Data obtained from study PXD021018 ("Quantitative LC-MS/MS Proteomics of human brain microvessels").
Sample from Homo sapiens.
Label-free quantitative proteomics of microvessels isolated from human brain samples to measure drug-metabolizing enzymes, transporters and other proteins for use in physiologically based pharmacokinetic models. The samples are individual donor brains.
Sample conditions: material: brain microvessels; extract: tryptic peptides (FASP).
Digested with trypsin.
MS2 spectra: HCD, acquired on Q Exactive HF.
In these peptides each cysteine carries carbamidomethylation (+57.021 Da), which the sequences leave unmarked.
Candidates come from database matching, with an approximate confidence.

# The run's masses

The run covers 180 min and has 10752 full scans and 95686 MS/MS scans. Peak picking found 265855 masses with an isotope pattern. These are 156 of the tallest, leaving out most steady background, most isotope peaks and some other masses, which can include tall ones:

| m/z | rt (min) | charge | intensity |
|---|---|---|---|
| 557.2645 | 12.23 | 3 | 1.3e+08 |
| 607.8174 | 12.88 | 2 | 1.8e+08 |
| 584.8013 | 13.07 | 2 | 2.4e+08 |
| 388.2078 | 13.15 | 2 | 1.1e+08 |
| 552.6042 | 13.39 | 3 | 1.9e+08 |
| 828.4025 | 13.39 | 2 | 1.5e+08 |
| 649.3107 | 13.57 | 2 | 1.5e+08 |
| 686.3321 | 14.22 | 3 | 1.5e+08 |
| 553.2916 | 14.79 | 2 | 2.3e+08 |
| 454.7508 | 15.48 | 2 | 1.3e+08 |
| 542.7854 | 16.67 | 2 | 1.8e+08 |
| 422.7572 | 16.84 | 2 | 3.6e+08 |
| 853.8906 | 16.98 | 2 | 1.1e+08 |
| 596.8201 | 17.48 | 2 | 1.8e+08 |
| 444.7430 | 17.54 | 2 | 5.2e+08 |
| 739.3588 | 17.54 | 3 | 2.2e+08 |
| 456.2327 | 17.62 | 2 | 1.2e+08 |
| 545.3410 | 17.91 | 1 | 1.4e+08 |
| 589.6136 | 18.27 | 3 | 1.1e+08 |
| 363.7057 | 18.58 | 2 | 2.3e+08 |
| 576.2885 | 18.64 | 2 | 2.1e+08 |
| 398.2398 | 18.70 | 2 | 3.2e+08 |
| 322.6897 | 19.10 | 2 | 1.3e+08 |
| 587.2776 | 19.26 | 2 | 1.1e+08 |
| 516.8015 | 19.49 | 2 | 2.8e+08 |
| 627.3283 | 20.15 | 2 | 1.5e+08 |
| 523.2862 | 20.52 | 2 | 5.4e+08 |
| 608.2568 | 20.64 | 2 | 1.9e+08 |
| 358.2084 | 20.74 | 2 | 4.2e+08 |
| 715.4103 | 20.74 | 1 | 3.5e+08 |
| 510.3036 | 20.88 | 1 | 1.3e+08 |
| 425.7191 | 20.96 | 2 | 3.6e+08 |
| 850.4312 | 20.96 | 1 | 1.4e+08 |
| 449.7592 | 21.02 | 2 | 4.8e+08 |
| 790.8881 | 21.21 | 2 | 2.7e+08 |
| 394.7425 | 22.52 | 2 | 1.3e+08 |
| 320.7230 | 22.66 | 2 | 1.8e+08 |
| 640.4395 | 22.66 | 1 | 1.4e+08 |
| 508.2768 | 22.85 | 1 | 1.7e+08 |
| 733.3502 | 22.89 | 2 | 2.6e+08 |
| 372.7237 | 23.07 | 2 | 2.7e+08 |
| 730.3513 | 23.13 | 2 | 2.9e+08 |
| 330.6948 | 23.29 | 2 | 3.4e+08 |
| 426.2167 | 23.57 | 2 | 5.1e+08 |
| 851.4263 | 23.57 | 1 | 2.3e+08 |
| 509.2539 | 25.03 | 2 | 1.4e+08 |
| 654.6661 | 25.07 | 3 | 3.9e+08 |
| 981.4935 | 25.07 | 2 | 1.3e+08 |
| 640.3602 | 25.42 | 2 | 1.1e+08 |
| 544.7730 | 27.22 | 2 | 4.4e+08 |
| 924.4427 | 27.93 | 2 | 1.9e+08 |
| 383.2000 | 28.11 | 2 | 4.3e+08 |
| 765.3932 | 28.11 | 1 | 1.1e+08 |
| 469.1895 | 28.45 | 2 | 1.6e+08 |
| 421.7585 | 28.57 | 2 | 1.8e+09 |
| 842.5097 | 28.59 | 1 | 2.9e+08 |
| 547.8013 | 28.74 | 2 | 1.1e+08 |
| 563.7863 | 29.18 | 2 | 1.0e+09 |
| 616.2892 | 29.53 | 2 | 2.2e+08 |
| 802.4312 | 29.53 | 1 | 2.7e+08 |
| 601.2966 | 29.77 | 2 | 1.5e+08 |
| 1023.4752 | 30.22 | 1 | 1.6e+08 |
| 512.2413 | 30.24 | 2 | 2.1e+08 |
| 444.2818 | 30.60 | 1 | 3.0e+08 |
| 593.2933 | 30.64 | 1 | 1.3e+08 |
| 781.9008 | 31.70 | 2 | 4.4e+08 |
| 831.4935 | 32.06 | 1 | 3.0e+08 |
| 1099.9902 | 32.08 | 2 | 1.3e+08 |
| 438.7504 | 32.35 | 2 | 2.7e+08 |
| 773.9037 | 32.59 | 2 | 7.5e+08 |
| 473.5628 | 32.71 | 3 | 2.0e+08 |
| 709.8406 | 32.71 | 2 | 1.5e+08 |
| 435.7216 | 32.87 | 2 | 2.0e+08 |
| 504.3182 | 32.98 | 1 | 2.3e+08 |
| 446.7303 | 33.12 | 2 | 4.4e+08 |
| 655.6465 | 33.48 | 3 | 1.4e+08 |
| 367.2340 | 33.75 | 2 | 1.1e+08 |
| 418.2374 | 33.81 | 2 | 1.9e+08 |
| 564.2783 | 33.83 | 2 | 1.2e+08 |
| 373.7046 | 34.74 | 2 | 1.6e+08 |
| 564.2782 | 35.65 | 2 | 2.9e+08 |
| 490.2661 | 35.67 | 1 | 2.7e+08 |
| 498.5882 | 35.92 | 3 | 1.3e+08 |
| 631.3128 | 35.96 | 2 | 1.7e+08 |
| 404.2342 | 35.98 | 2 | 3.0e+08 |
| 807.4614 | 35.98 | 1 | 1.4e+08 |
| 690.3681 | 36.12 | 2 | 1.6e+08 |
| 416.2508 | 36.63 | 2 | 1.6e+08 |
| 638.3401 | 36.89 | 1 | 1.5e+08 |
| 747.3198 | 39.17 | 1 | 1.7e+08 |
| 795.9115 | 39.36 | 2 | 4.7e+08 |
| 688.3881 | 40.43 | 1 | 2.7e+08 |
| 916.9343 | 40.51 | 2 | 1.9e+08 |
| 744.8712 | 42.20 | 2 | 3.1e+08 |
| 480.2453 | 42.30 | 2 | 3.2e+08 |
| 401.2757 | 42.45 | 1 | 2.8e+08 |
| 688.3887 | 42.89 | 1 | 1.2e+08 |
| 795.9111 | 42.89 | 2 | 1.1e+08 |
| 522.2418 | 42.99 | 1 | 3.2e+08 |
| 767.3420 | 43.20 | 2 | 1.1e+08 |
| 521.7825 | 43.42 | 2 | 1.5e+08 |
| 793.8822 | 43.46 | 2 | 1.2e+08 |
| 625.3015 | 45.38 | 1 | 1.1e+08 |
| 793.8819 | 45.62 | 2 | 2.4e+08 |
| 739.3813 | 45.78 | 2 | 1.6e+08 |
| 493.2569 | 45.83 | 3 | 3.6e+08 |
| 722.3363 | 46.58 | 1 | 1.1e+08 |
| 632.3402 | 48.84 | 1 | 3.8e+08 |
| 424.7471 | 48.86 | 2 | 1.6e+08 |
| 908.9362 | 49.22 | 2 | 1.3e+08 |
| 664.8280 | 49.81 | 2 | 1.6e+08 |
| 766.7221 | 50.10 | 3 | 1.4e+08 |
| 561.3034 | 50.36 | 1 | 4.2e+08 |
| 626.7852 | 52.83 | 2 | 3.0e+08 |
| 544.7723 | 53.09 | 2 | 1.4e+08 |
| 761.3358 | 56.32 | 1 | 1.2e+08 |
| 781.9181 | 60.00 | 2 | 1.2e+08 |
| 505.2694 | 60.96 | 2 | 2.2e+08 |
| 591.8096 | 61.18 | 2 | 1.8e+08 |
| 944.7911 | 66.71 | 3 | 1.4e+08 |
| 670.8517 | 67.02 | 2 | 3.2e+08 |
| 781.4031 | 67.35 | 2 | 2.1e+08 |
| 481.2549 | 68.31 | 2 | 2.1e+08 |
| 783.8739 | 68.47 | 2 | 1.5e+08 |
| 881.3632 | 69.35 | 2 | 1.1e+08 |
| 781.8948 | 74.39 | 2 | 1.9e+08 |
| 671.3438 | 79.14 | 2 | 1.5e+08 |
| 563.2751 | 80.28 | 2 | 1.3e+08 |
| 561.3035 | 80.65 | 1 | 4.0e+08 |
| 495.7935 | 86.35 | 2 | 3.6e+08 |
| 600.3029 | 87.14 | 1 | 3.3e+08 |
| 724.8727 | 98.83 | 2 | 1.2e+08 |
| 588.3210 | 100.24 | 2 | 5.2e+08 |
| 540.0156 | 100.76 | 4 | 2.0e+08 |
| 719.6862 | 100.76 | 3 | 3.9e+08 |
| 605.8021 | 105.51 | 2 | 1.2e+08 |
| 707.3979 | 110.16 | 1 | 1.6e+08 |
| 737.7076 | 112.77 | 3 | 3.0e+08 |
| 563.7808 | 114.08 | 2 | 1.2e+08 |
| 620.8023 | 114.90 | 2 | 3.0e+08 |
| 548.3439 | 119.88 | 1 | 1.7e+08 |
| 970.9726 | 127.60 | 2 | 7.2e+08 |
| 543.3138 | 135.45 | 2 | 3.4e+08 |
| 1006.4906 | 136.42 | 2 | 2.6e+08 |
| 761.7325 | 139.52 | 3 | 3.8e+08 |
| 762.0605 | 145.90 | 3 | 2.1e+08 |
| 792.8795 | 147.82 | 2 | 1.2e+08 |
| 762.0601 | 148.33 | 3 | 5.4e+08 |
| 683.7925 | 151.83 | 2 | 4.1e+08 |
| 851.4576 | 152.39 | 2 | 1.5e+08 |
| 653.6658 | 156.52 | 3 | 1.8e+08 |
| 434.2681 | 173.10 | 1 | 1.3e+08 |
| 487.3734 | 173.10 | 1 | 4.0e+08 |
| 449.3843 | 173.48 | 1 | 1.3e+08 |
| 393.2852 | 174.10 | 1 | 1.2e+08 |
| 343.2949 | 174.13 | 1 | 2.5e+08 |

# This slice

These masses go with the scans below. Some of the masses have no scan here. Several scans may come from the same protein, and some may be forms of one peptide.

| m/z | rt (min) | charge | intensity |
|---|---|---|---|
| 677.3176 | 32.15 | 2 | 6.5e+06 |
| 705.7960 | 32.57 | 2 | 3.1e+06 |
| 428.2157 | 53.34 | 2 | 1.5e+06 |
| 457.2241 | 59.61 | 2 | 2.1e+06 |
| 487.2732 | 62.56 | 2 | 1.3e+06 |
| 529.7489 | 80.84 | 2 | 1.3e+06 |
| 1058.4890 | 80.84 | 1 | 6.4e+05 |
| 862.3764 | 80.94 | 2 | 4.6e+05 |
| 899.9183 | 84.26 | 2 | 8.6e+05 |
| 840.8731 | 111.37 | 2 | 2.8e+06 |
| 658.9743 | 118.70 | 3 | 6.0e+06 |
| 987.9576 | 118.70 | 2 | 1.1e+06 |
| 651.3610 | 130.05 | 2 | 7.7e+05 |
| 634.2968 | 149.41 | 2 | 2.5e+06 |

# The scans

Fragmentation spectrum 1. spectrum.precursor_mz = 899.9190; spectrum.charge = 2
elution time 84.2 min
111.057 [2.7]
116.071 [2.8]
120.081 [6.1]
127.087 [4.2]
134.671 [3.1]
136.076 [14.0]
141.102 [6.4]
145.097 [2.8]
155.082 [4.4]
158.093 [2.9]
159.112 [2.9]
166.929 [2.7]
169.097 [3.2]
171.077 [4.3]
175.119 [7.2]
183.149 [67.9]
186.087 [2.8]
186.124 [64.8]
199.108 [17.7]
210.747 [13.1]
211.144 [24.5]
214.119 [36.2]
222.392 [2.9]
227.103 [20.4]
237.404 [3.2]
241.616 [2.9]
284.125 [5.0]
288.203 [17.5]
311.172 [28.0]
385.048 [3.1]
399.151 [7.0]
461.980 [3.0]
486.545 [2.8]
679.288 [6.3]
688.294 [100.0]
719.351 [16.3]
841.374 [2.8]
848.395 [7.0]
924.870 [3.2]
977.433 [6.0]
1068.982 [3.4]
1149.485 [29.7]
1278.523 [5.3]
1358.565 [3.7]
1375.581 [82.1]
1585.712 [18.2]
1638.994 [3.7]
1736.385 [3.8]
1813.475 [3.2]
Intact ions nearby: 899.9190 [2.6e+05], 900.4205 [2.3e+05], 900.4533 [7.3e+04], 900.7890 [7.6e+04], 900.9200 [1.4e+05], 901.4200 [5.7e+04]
Interpreted peaks: y1+ +R = 175.119; y2+ +L = 288.203; y6+ = 719.351; y7+ +E = 848.395; y8+ +E = 977.433; y10+ +GD = 1149.485; y11+ +E = 1278.523; y12+ +P = 1375.581; y12++ = 688.294; y14+ +PI = 1585.712; b2+ +NV = 214.119; b3+ +P = 311.172; y1-NH3+ = 158.093; y12-NH3+ = 1358.565; y12-H2O++ = 679.288; a2+ = 186.124; int(PI-CO) = 183.149; int(PE-CO) = 199.108; int(PI) = 211.144; int(PE) = 227.103; int(PEG) = 284.125; int(PEGD) = 399.151
Putative IDs:
1. NVPIPEGDEEGNMELR (prob. 99%)
Protein: Protein kinase C alpha type (PRKCA, P17252)

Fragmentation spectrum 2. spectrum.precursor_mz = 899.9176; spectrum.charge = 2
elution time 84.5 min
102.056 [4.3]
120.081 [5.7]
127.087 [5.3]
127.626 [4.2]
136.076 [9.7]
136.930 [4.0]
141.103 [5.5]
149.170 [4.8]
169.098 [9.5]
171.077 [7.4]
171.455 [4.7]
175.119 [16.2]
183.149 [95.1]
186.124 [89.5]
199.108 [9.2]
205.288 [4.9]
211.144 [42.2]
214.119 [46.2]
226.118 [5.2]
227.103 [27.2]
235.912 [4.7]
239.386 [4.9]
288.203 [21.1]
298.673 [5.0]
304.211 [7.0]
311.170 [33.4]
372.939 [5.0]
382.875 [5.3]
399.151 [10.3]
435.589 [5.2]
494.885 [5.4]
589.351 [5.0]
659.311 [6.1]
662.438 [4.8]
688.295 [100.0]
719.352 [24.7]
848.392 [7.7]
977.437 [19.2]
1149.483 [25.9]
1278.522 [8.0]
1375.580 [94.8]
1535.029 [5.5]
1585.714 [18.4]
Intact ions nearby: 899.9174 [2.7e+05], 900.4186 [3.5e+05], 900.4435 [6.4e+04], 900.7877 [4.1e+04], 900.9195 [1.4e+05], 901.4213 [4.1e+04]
Same precursor as scan 1 and at about the same time. Shared peaks include scan 1's y6+, y7+, y8+, y10+, y11+, y12+, y12++ and y14+.
Interpreted peaks: y1+ +R = 175.119; y2+ +L = 288.203; y6+ = 719.352; y7+ +E = 848.392; y8+ +E = 977.437; y10+ +GD = 1149.483; y11+ +E = 1278.522; y12+ +P = 1375.580; y12++ = 688.295; y14+ +PI = 1585.714; b2+ +NV = 214.119; b3+ +P = 311.170; a2+ = 186.124; int(PI-CO) = 183.149; int(PE-CO) = 199.108; int(PI) = 211.144; int(PE) = 227.103; int(PEGD) = 399.151; E immonium = 102.056
Putative IDs:
1. NVPIPEGDEEGNMELR (prob. 99%)
Protein: Protein kinase C alpha type (PRKCA, P17252)

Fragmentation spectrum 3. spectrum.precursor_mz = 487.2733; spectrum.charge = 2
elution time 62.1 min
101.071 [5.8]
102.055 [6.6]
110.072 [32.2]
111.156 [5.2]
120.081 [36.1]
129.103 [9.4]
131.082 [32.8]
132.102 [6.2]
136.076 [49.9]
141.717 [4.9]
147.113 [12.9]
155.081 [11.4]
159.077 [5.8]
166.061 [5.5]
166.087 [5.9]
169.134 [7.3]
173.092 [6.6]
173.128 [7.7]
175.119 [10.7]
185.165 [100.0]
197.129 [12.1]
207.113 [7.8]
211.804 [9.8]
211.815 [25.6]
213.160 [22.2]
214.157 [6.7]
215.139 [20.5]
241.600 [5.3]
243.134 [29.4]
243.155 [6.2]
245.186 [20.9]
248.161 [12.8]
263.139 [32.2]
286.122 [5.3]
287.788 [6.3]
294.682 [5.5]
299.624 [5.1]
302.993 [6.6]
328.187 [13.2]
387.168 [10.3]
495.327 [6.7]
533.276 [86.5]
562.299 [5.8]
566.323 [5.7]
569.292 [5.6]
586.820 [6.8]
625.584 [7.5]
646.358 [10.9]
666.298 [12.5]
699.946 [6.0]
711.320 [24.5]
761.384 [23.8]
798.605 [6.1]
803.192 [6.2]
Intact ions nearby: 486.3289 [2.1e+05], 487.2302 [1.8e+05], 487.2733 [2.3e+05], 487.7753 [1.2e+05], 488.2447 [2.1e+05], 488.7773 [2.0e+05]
Interpreted peaks: y1+ +K = 147.113; y2+ +T = 248.161; y5+ +PGM = 533.276; y6+ +L = 646.358; y7+ +D = 761.384; b2+ +LV = 213.160; b3+ +D = 328.187; y1-H2O+ = 129.103; a2+ = 185.165; int(PGM) = 286.122; int(PGMT) = 387.168
Putative IDs:
1. LVDLPGMTK (prob. 99%)
Protein: Dynamin-1 (DNM1, Q05193) (or a close relative)

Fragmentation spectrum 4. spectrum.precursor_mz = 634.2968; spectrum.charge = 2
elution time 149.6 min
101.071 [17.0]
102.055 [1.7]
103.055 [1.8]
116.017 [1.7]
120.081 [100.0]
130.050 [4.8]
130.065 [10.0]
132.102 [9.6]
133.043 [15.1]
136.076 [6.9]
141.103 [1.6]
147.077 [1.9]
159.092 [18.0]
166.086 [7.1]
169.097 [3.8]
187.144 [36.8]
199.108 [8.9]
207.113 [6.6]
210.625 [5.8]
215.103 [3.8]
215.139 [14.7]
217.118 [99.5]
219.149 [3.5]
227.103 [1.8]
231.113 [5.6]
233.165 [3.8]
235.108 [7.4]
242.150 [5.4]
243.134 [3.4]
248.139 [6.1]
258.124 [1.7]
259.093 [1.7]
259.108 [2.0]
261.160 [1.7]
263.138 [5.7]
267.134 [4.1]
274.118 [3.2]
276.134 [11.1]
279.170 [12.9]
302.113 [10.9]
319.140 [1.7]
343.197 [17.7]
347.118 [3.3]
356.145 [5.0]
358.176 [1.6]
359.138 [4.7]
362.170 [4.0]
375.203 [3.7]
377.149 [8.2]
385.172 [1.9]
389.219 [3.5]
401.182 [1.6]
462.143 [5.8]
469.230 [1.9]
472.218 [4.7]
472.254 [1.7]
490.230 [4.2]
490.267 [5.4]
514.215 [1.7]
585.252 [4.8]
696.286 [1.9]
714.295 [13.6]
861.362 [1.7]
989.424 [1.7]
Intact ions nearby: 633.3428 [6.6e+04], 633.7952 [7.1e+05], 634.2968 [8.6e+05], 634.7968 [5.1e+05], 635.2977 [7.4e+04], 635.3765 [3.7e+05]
Interpreted peaks: y1+ +L = 132.102; y2+ +F = 279.170; b2+ +AP = 169.097; b6+ = 585.252; b7+ +E = 714.295; b8+ +F = 861.362; b9+ +Q = 989.424; y2-H2O+ = 261.160; y3-H2O+ = 389.219; b7-H2O+ = 696.286; a2+ = 141.103; int(PASE) = 385.172; int(PASEE) = 514.215; Q immonium = 101.071; E immonium = 102.055; F immonium = 120.081
Putative IDs:
1. APASEEEFQFL (prob. 90%)
Protein: Protein PML (PML, P29590)

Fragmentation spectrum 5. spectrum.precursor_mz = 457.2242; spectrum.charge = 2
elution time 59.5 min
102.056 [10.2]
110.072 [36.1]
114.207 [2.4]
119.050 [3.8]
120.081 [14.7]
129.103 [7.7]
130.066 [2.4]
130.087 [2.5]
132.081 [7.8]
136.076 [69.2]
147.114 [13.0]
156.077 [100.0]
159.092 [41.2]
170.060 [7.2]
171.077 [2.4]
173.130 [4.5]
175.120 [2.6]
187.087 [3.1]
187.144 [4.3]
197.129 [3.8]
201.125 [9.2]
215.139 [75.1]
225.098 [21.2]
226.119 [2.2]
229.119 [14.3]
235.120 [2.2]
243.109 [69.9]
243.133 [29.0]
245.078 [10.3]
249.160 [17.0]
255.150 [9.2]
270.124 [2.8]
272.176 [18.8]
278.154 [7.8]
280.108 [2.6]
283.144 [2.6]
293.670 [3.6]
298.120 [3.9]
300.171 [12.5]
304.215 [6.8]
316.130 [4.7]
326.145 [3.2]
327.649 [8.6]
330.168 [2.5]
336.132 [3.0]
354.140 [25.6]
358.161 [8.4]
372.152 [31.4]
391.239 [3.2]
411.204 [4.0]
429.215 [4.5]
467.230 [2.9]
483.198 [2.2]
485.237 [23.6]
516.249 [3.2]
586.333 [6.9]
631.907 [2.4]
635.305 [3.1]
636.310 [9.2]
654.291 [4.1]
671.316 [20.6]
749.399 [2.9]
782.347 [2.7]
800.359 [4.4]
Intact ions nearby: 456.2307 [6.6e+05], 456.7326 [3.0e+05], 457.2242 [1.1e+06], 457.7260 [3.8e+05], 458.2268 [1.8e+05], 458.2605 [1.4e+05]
Interpreted peaks: y1+ +H = 156.077; y2+ +S = 243.109; y3+ +E = 372.152; y4+ +L = 485.237; y5+ +W = 671.316; y6+ +E = 800.359; b2+ +IE = 243.133; b3+ +W = 429.215; y2-H2O+ = 225.098; y3-H2O+ = 354.140; y4-H2O+ = 467.230; y6-H2O+ = 782.347; b3-H2O+ = 411.204; a2+ = 215.139; int(WL-CO) = 272.176; int(EW-H2O) = 298.120; int(WL) = 300.171; int(EW) = 316.130; int(LES) = 330.168; int(WLES) = 516.249; E immonium = 102.056; H immonium = 110.072; W immonium = 159.092
Putative IDs:
1. IEWLESH (prob. 99%)
Protein: Endoplasmic reticulum chaperone BiP (HSPA5, P11021)

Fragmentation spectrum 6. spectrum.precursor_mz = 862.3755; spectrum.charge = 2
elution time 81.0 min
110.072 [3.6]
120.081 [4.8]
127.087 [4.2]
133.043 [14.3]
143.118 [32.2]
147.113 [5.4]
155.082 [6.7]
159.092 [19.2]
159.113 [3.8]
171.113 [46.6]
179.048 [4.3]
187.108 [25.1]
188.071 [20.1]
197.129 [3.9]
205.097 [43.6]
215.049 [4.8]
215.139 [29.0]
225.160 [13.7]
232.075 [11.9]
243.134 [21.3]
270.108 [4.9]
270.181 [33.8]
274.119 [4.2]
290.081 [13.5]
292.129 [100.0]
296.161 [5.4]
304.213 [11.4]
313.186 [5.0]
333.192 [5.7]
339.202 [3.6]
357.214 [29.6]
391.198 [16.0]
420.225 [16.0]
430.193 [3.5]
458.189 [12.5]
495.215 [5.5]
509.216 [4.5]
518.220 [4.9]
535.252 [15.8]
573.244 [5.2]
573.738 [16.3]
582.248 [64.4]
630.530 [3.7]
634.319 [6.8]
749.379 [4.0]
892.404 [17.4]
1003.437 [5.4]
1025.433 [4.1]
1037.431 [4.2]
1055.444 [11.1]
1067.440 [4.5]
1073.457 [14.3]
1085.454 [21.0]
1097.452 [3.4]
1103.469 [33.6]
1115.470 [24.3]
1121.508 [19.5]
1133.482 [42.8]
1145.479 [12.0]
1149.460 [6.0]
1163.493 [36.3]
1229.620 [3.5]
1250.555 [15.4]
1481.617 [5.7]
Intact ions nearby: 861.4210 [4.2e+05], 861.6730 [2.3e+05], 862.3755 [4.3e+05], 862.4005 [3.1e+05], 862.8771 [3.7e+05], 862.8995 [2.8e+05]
Interpreted peaks: y1+ +K = 147.113; y2+ +W = 333.192; y3+ +S = 420.225; y4+ +D = 535.252; y5+ +V = 634.319; y7+ +EE = 892.404; y9+ +TQ = 1121.508; y10+ +E = 1250.555; y12+ +AC = 1481.617; b2+ +EL = 243.134; y4-NH3+ = 518.220; y8-NH3+ = 1003.437; b3-H2O+ = 296.161; a2+ = 215.139; C(cam) immonium = 133.043; W immonium = 159.092
Putative IDs:
1. ELACETQEEVDSWK (prob. 99%)
Protein: Dynamin-1 (DNM1, Q05193)

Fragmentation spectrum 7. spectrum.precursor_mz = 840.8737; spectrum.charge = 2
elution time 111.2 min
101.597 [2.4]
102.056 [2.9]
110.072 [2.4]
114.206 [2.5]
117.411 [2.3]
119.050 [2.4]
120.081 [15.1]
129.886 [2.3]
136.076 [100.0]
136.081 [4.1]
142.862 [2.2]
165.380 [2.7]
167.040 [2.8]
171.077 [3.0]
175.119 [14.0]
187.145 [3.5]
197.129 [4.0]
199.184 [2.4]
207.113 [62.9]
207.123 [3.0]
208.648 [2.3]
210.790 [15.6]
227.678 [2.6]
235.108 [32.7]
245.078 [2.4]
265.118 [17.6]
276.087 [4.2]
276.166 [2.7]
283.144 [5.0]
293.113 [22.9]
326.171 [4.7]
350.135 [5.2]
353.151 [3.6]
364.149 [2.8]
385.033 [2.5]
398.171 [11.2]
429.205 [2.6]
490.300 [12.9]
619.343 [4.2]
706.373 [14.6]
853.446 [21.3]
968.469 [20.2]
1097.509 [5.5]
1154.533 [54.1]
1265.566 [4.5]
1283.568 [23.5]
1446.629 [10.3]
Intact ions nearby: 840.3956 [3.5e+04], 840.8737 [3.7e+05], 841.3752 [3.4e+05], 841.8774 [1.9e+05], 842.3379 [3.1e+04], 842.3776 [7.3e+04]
Interpreted peaks: y1+ +R = 175.119; y2+ +T = 276.166; y4+ +TL = 490.300; y5+ +E = 619.343; y6+ +S = 706.373; y7+ +F = 853.446; y8+ +D = 968.469; y9+ +E = 1097.509; y10+ +G = 1154.533; y11+ +E = 1283.568; y12+ +Y = 1446.629; b2+ +SF = 235.108; b3+ +Y = 398.171; y11-H2O+ = 1265.566; a2+ = 207.113; int(ED) = 245.078; int(YE-CO) = 265.118; int(YE) = 293.113; int(YEG) = 350.135; int(FSE) = 364.149; E immonium = 102.056; F immonium = 120.081; Y immonium = 136.076
Putative IDs:
1. SFYEGEDFSETLTR (prob. 99%)
Protein: Endoplasmic reticulum chaperone BiP (HSPA5, P11021)

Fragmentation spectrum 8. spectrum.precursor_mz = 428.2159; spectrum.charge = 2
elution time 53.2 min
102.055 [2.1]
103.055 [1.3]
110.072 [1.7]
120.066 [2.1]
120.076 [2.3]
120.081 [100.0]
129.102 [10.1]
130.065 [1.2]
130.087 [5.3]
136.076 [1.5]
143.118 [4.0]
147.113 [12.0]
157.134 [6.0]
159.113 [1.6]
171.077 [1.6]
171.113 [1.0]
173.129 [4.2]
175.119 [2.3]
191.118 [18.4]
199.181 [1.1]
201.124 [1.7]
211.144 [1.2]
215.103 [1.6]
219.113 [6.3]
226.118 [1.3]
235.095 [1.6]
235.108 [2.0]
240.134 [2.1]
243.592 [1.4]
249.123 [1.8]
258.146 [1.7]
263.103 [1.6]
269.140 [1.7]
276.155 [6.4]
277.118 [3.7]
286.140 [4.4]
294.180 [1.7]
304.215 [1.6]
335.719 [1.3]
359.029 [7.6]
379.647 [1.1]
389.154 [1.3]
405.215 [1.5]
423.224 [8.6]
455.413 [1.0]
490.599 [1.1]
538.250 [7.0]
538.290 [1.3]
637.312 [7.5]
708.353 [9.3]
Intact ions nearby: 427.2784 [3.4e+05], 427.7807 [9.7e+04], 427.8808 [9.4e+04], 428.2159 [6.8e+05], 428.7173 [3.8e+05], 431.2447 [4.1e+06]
Interpreted peaks: y1+ +K = 147.113; y2+ +E = 276.155; y3+ +F = 423.224; y4+ +D = 538.250; y6+ +AV = 708.353; b2+ +FA = 219.113; y1-H2O+ = 129.102; y1-NH3+ = 130.087; y2-H2O+ = 258.146; y3-H2O+ = 405.215; a2+ = 191.118; int(AV-CO) = 143.118; int(AV) = 171.113; int(VD) = 215.103; int(DF-CO) = 235.108; int(FE-CO) = 249.123; int(DF) = 263.103; int(FE) = 277.118; int(AVD) = 286.140; E immonium = 102.055; F immonium = 120.081
Putative IDs:
1. FAVDFEK (prob. 99%)
Protein: Dynamin-1 (DNM1, Q05193) (or a close relative)

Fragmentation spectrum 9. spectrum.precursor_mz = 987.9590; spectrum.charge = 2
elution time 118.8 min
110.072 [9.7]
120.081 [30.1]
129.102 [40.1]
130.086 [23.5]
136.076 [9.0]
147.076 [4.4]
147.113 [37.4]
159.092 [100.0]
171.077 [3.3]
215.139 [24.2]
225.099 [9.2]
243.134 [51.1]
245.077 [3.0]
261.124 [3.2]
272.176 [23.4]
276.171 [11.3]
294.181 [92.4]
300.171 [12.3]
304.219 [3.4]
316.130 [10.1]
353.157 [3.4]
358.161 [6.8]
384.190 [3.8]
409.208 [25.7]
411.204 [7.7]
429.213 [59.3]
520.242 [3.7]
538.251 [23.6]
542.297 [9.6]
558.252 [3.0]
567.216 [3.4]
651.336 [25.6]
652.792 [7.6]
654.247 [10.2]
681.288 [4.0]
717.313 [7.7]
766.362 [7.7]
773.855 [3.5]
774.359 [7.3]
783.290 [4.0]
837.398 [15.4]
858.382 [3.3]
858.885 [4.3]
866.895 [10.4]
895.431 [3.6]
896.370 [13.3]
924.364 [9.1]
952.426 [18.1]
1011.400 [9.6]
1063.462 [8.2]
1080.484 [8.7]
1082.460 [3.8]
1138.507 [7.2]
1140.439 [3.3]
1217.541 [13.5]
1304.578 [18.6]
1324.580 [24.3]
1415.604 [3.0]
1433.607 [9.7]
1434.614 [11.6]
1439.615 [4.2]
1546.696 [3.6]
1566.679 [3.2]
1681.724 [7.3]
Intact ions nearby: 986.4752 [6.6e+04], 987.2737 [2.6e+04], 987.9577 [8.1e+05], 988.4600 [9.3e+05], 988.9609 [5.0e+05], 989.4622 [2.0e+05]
Against scan 5, the neutral mass is about 1061.47 Da heavier. The peaks in common include scan 5's b2+ and b3+. Moved by the same mass: scan 5's y1+ to 1217.541 (y10+ here), y2+ to 1304.578 (y11+ here), y3+ to 1433.607 (y12+ here), y4+ to 1546.696 (y13+ here).
Interpreted peaks: y1+ +K = 147.113; y2+ +F = 294.181; y3+ +D = 409.208; y4+ +E = 538.251; y5+ +I = 651.336; y6+ +D = 766.362; y7+ +A = 837.398; y8+ +D = 952.426; y9+ +Q = 1080.484; y10+ +H = 1217.541; y11+ +S = 1304.578; y11++ = 652.792; y12+ +E = 1433.607; y12++ = 717.313; y13+ +L = 1546.696; y13++ = 773.855; y14++ +W = 866.895; b2+ +IE = 243.134; b3+ +W = 429.213; b4+ +L = 542.297; b7+ +ESH = 895.431; b9+ +QD = 1138.507; b11+ +AD = 1324.580; b14+ +IED = 1681.724; y1-H2O+ = 129.102; y1-NH3+ = 130.086; y2-H2O+ = 276.171; y4-H2O+ = 520.242; y9-NH3+ = 1063.462; y12-H2O+ = 1415.604; y14-NH3++ = 858.382; b3-H2O+ = 411.204; a2+ = 215.139; int(SH) = 225.099; int(ED) = 245.077; int(WL-CO) = 272.176; int(WL) = 300.171; int(EW) = 316.130; int(SHQ) = 353.157; int(DIE) = 358.161; int(EWLE) = 558.252; H immonium = 110.072; F immonium = 120.081; W immonium = 159.092; y14-NH3++ isotope = 858.885; y12+ isotope = 1434.614
Putative IDs:
1. IEWLESHQDADIEDFK (prob. 99%)
Protein: Endoplasmic reticulum chaperone BiP (HSPA5, P11021)

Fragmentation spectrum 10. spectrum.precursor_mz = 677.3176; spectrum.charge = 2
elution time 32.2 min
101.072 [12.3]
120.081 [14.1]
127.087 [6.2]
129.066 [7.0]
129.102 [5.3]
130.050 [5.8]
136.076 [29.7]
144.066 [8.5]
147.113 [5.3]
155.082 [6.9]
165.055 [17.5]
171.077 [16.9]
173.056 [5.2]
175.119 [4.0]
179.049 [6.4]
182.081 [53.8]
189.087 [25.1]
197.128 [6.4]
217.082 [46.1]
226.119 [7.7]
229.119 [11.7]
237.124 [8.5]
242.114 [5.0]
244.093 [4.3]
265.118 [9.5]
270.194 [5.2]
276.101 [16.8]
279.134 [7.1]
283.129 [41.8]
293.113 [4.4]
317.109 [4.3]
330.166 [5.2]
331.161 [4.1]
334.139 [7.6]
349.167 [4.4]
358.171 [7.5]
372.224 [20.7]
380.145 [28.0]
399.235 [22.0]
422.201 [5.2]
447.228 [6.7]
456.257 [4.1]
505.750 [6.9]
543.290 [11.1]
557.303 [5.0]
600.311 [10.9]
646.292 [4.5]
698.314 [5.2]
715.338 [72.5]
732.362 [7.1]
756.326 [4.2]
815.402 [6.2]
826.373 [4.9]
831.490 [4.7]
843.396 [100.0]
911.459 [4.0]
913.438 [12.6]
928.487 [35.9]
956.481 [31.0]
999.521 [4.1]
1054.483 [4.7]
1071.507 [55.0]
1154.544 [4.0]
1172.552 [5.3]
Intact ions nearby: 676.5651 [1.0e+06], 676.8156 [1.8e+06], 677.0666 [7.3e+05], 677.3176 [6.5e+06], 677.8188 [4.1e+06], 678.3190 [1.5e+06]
Interpreted peaks: y1+ +Y = 182.081; y2+ +T = 283.129; b2+ +RI = 270.194; b3+ +E = 399.235; b4+ +G = 456.257; b5+ +S = 543.290; b6+ +G = 600.311; b7+ +D = 715.338; b7++ = 358.171; b8+ +Q = 843.396; b8++ = 422.201; b9+ +I = 956.481; b10+ +D = 1071.507; b11+ +T = 1172.552; y2-H2O+ = 265.118; y3-H2O+ = 380.145; b7-NH3+ = 698.314; b7-H2O++ = 349.167; b8-NH3+ = 826.373; b10-NH3+ = 1054.483; b11-H2O+ = 1154.544; a8+ = 815.402; a9+ = 928.487; int(GD) = 173.056; int(DT-CO) = 189.087; int(DT) = 217.082; int(ID) = 229.119; int(DQ) = 244.093; int(GSGD) = 317.109; int(IDT) = 330.166; Q immonium = 101.072; Y immonium = 136.076
Putative IDs:
1. RIEGSGDQIDTY (prob. 99%)
Protein: Dynamin-1 (DNM1, Q05193)

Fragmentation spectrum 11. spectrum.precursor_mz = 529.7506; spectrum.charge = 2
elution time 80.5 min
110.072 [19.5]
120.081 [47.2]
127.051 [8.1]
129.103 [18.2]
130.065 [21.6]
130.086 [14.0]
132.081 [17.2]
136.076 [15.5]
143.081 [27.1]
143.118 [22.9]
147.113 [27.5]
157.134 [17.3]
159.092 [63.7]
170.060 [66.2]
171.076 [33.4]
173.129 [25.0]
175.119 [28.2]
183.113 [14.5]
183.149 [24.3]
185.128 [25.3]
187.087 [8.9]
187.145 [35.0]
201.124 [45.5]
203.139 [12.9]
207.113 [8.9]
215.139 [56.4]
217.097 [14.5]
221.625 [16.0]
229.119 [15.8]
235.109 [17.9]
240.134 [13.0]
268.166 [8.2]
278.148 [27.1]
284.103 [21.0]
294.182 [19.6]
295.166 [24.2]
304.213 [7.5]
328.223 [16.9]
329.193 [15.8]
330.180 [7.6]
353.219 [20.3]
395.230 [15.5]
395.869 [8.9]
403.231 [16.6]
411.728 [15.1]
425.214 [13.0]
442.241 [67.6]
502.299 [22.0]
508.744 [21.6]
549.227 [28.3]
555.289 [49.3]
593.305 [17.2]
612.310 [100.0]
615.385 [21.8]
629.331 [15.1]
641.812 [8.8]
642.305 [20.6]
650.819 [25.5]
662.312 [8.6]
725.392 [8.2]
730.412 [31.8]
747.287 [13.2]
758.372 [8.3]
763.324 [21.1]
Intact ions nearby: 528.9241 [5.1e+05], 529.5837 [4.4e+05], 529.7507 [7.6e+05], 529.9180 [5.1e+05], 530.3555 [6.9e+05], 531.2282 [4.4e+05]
Interpreted peaks: y1+ +K = 147.113; y2+ +F = 294.182; y3+ +T = 395.230; y5+ +SF = 629.331; y6+ +E = 758.372; y1-H2O+ = 129.103; y1-NH3+ = 130.086; y5-NH3+ = 612.310; b2-NH3+ = 284.103; F immonium = 120.081; W immonium = 159.092
Putative IDs:
1. WNESFTFK (prob. 99%)
Protein: Protein kinase C alpha type (PRKCA, P17252)

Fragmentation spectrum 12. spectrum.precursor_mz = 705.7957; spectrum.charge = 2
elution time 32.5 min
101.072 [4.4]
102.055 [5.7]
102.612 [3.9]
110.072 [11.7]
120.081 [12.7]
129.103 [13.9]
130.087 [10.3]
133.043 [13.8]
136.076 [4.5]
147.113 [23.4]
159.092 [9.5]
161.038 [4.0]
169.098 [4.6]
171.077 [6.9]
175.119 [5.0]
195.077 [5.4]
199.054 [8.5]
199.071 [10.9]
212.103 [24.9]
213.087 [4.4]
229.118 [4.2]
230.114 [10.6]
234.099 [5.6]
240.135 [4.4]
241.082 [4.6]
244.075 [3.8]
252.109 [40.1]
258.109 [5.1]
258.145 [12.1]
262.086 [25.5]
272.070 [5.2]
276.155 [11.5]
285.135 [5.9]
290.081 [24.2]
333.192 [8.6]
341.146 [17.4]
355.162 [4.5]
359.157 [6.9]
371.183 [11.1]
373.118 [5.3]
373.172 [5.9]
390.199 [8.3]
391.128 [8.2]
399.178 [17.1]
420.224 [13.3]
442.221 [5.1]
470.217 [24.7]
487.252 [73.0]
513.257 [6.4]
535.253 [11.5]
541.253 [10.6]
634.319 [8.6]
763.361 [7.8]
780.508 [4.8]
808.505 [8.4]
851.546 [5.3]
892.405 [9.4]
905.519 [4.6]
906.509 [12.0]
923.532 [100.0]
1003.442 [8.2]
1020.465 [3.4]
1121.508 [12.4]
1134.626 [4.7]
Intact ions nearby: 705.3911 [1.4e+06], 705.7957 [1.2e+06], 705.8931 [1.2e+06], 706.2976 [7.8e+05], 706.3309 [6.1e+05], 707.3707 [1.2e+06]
Compared with scan 6, the neutral mass is about 313.16 Da lighter. Shared peaks include that scan's y1+, y2+, y3+, y4+, y5+, y7+ and y9+.
Interpreted peaks: y1+ +K = 147.113; y2+ +W = 333.192; y3+ +S = 420.224; y4+ +D = 535.253; y5+ +V = 634.319; y6+ +E = 763.361; y7+ +E = 892.405; y8+ +Q = 1020.465; y9+ +T = 1121.508; b2+ +CE = 290.081; b3+ +T = 391.128; y1-H2O+ = 129.103; y1-NH3+ = 130.087; y8-NH3+ = 1003.442; b2-H2O+ = 272.070; b3-H2O+ = 373.118; a1+ = 133.043; a2+ = 262.086; int(ETQ-H2O) = 341.146; int(ETQ) = 359.157; Q immonium = 101.072; E immonium = 102.055; W immonium = 159.092
Putative IDs:
1. CETQEEVDSWK (prob. 99%)
Protein: Dynamin-1 (DNM1, Q05193)

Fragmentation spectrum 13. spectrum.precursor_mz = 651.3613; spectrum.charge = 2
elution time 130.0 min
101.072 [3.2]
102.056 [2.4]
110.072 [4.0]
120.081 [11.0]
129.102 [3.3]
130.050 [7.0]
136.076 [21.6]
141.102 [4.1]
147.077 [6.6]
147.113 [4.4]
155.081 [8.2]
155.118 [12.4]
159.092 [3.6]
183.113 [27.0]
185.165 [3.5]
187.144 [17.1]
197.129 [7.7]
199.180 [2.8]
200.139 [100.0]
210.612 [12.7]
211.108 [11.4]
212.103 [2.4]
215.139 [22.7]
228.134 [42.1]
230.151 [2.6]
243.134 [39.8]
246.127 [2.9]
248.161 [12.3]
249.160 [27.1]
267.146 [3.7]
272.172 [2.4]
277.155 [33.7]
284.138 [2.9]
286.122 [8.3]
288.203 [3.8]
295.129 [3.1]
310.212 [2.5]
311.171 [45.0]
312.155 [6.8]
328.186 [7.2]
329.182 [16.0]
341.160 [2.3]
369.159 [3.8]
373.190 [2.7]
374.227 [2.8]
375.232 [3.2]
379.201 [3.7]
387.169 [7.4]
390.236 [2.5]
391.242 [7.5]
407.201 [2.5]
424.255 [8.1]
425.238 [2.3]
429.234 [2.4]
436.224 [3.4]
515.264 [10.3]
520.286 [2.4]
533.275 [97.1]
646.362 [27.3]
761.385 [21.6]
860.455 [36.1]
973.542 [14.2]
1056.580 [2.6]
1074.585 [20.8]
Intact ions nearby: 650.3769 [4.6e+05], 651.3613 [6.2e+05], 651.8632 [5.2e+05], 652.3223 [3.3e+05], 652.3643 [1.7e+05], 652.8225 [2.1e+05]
Compared with scan 3, this peptide measures about 328.18 Da heavier. The peaks in common include that scan's y1+, y2+, y5+, y6+ and y7+.
Interpreted peaks: y1+ +K = 147.113; y2+ +T = 248.161; y3+ +M = 379.201; y4+ +G = 436.224; y5+ +P = 533.275; y6+ +L = 646.362; y7+ +D = 761.385; y8+ +V = 860.455; y9+ +L = 973.542; y10+ +T = 1074.585; b2+ +NL = 228.134; b3+ +T = 329.182; y1-H2O+ = 129.102; y2-H2O+ = 230.151; y5-H2O+ = 515.264; y10-H2O+ = 1056.580; b2-NH3+ = 211.108; b3-H2O+ = 311.171; b3-NH3+ = 312.155; b4-H2O+ = 424.255; b4-NH3+ = 425.238; a2+ = 200.139; int(PG) = 155.081; int(LT-CO) = 187.144; int(LT-H2O) = 197.129; int(LT) = 215.139; int(PGM) = 286.122; int(LVD) = 328.186; int(PGMT) = 387.169; int(TLVD) = 429.234
Putative IDs:
1. NLTLVDLPGMTK (prob. 99%)
Protein: Dynamin-1 (DNM1, Q05193) (or a close relative)

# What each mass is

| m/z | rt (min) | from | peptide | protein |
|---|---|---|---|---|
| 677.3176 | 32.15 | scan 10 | RIEGSGDQIDTY | DNM1 |
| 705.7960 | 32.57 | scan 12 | CETQEEVDSWK | DNM1 |
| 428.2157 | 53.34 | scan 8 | FAVDFEK | DNM1 (or a close relative) |
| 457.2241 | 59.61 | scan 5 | IEWLESH | HSPA5 |
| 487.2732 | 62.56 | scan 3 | LVDLPGMTK | DNM1 (or a close relative) |
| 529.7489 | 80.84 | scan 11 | WNESFTFK | PRKCA |
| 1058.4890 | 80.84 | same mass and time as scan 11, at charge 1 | WNESFTFK | PRKCA |
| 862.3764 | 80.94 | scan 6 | ELACETQEEVDSWK | DNM1 |
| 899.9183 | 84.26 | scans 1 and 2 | NVPIPEGDEEGNMELR | PRKCA |
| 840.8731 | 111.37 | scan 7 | SFYEGEDFSETLTR | HSPA5 |
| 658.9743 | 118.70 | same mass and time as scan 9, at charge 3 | IEWLESHQDADIEDFK | HSPA5 |
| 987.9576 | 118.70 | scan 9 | IEWLESHQDADIEDFK | HSPA5 |
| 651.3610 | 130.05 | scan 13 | NLTLVDLPGMTK | DNM1 (or a close relative) |
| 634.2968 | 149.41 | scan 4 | APASEEEFQFL | PML |

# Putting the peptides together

- Scans 1, 2 and 11: 2 peptides of Protein kinase C alpha type (PRKCA, P17252). These scans cover residues 223-230 and 287-302 of its 672 residues.
- Scans 3, 6, 8, 10, 12 and 13: 6 peptides of Dynamin-1 (DNM1, Q05193). These scans cover residues 131-142, 336-354 and 604-617 of its 864 residues. 3 of the peptides could also come from a close relative.
- Scans 5, 7 and 9: 3 peptides of Endoplasmic reticulum chaperone BiP (HSPA5, P11021). These scans cover residues 311-324 and 602-617 of its 654 residues.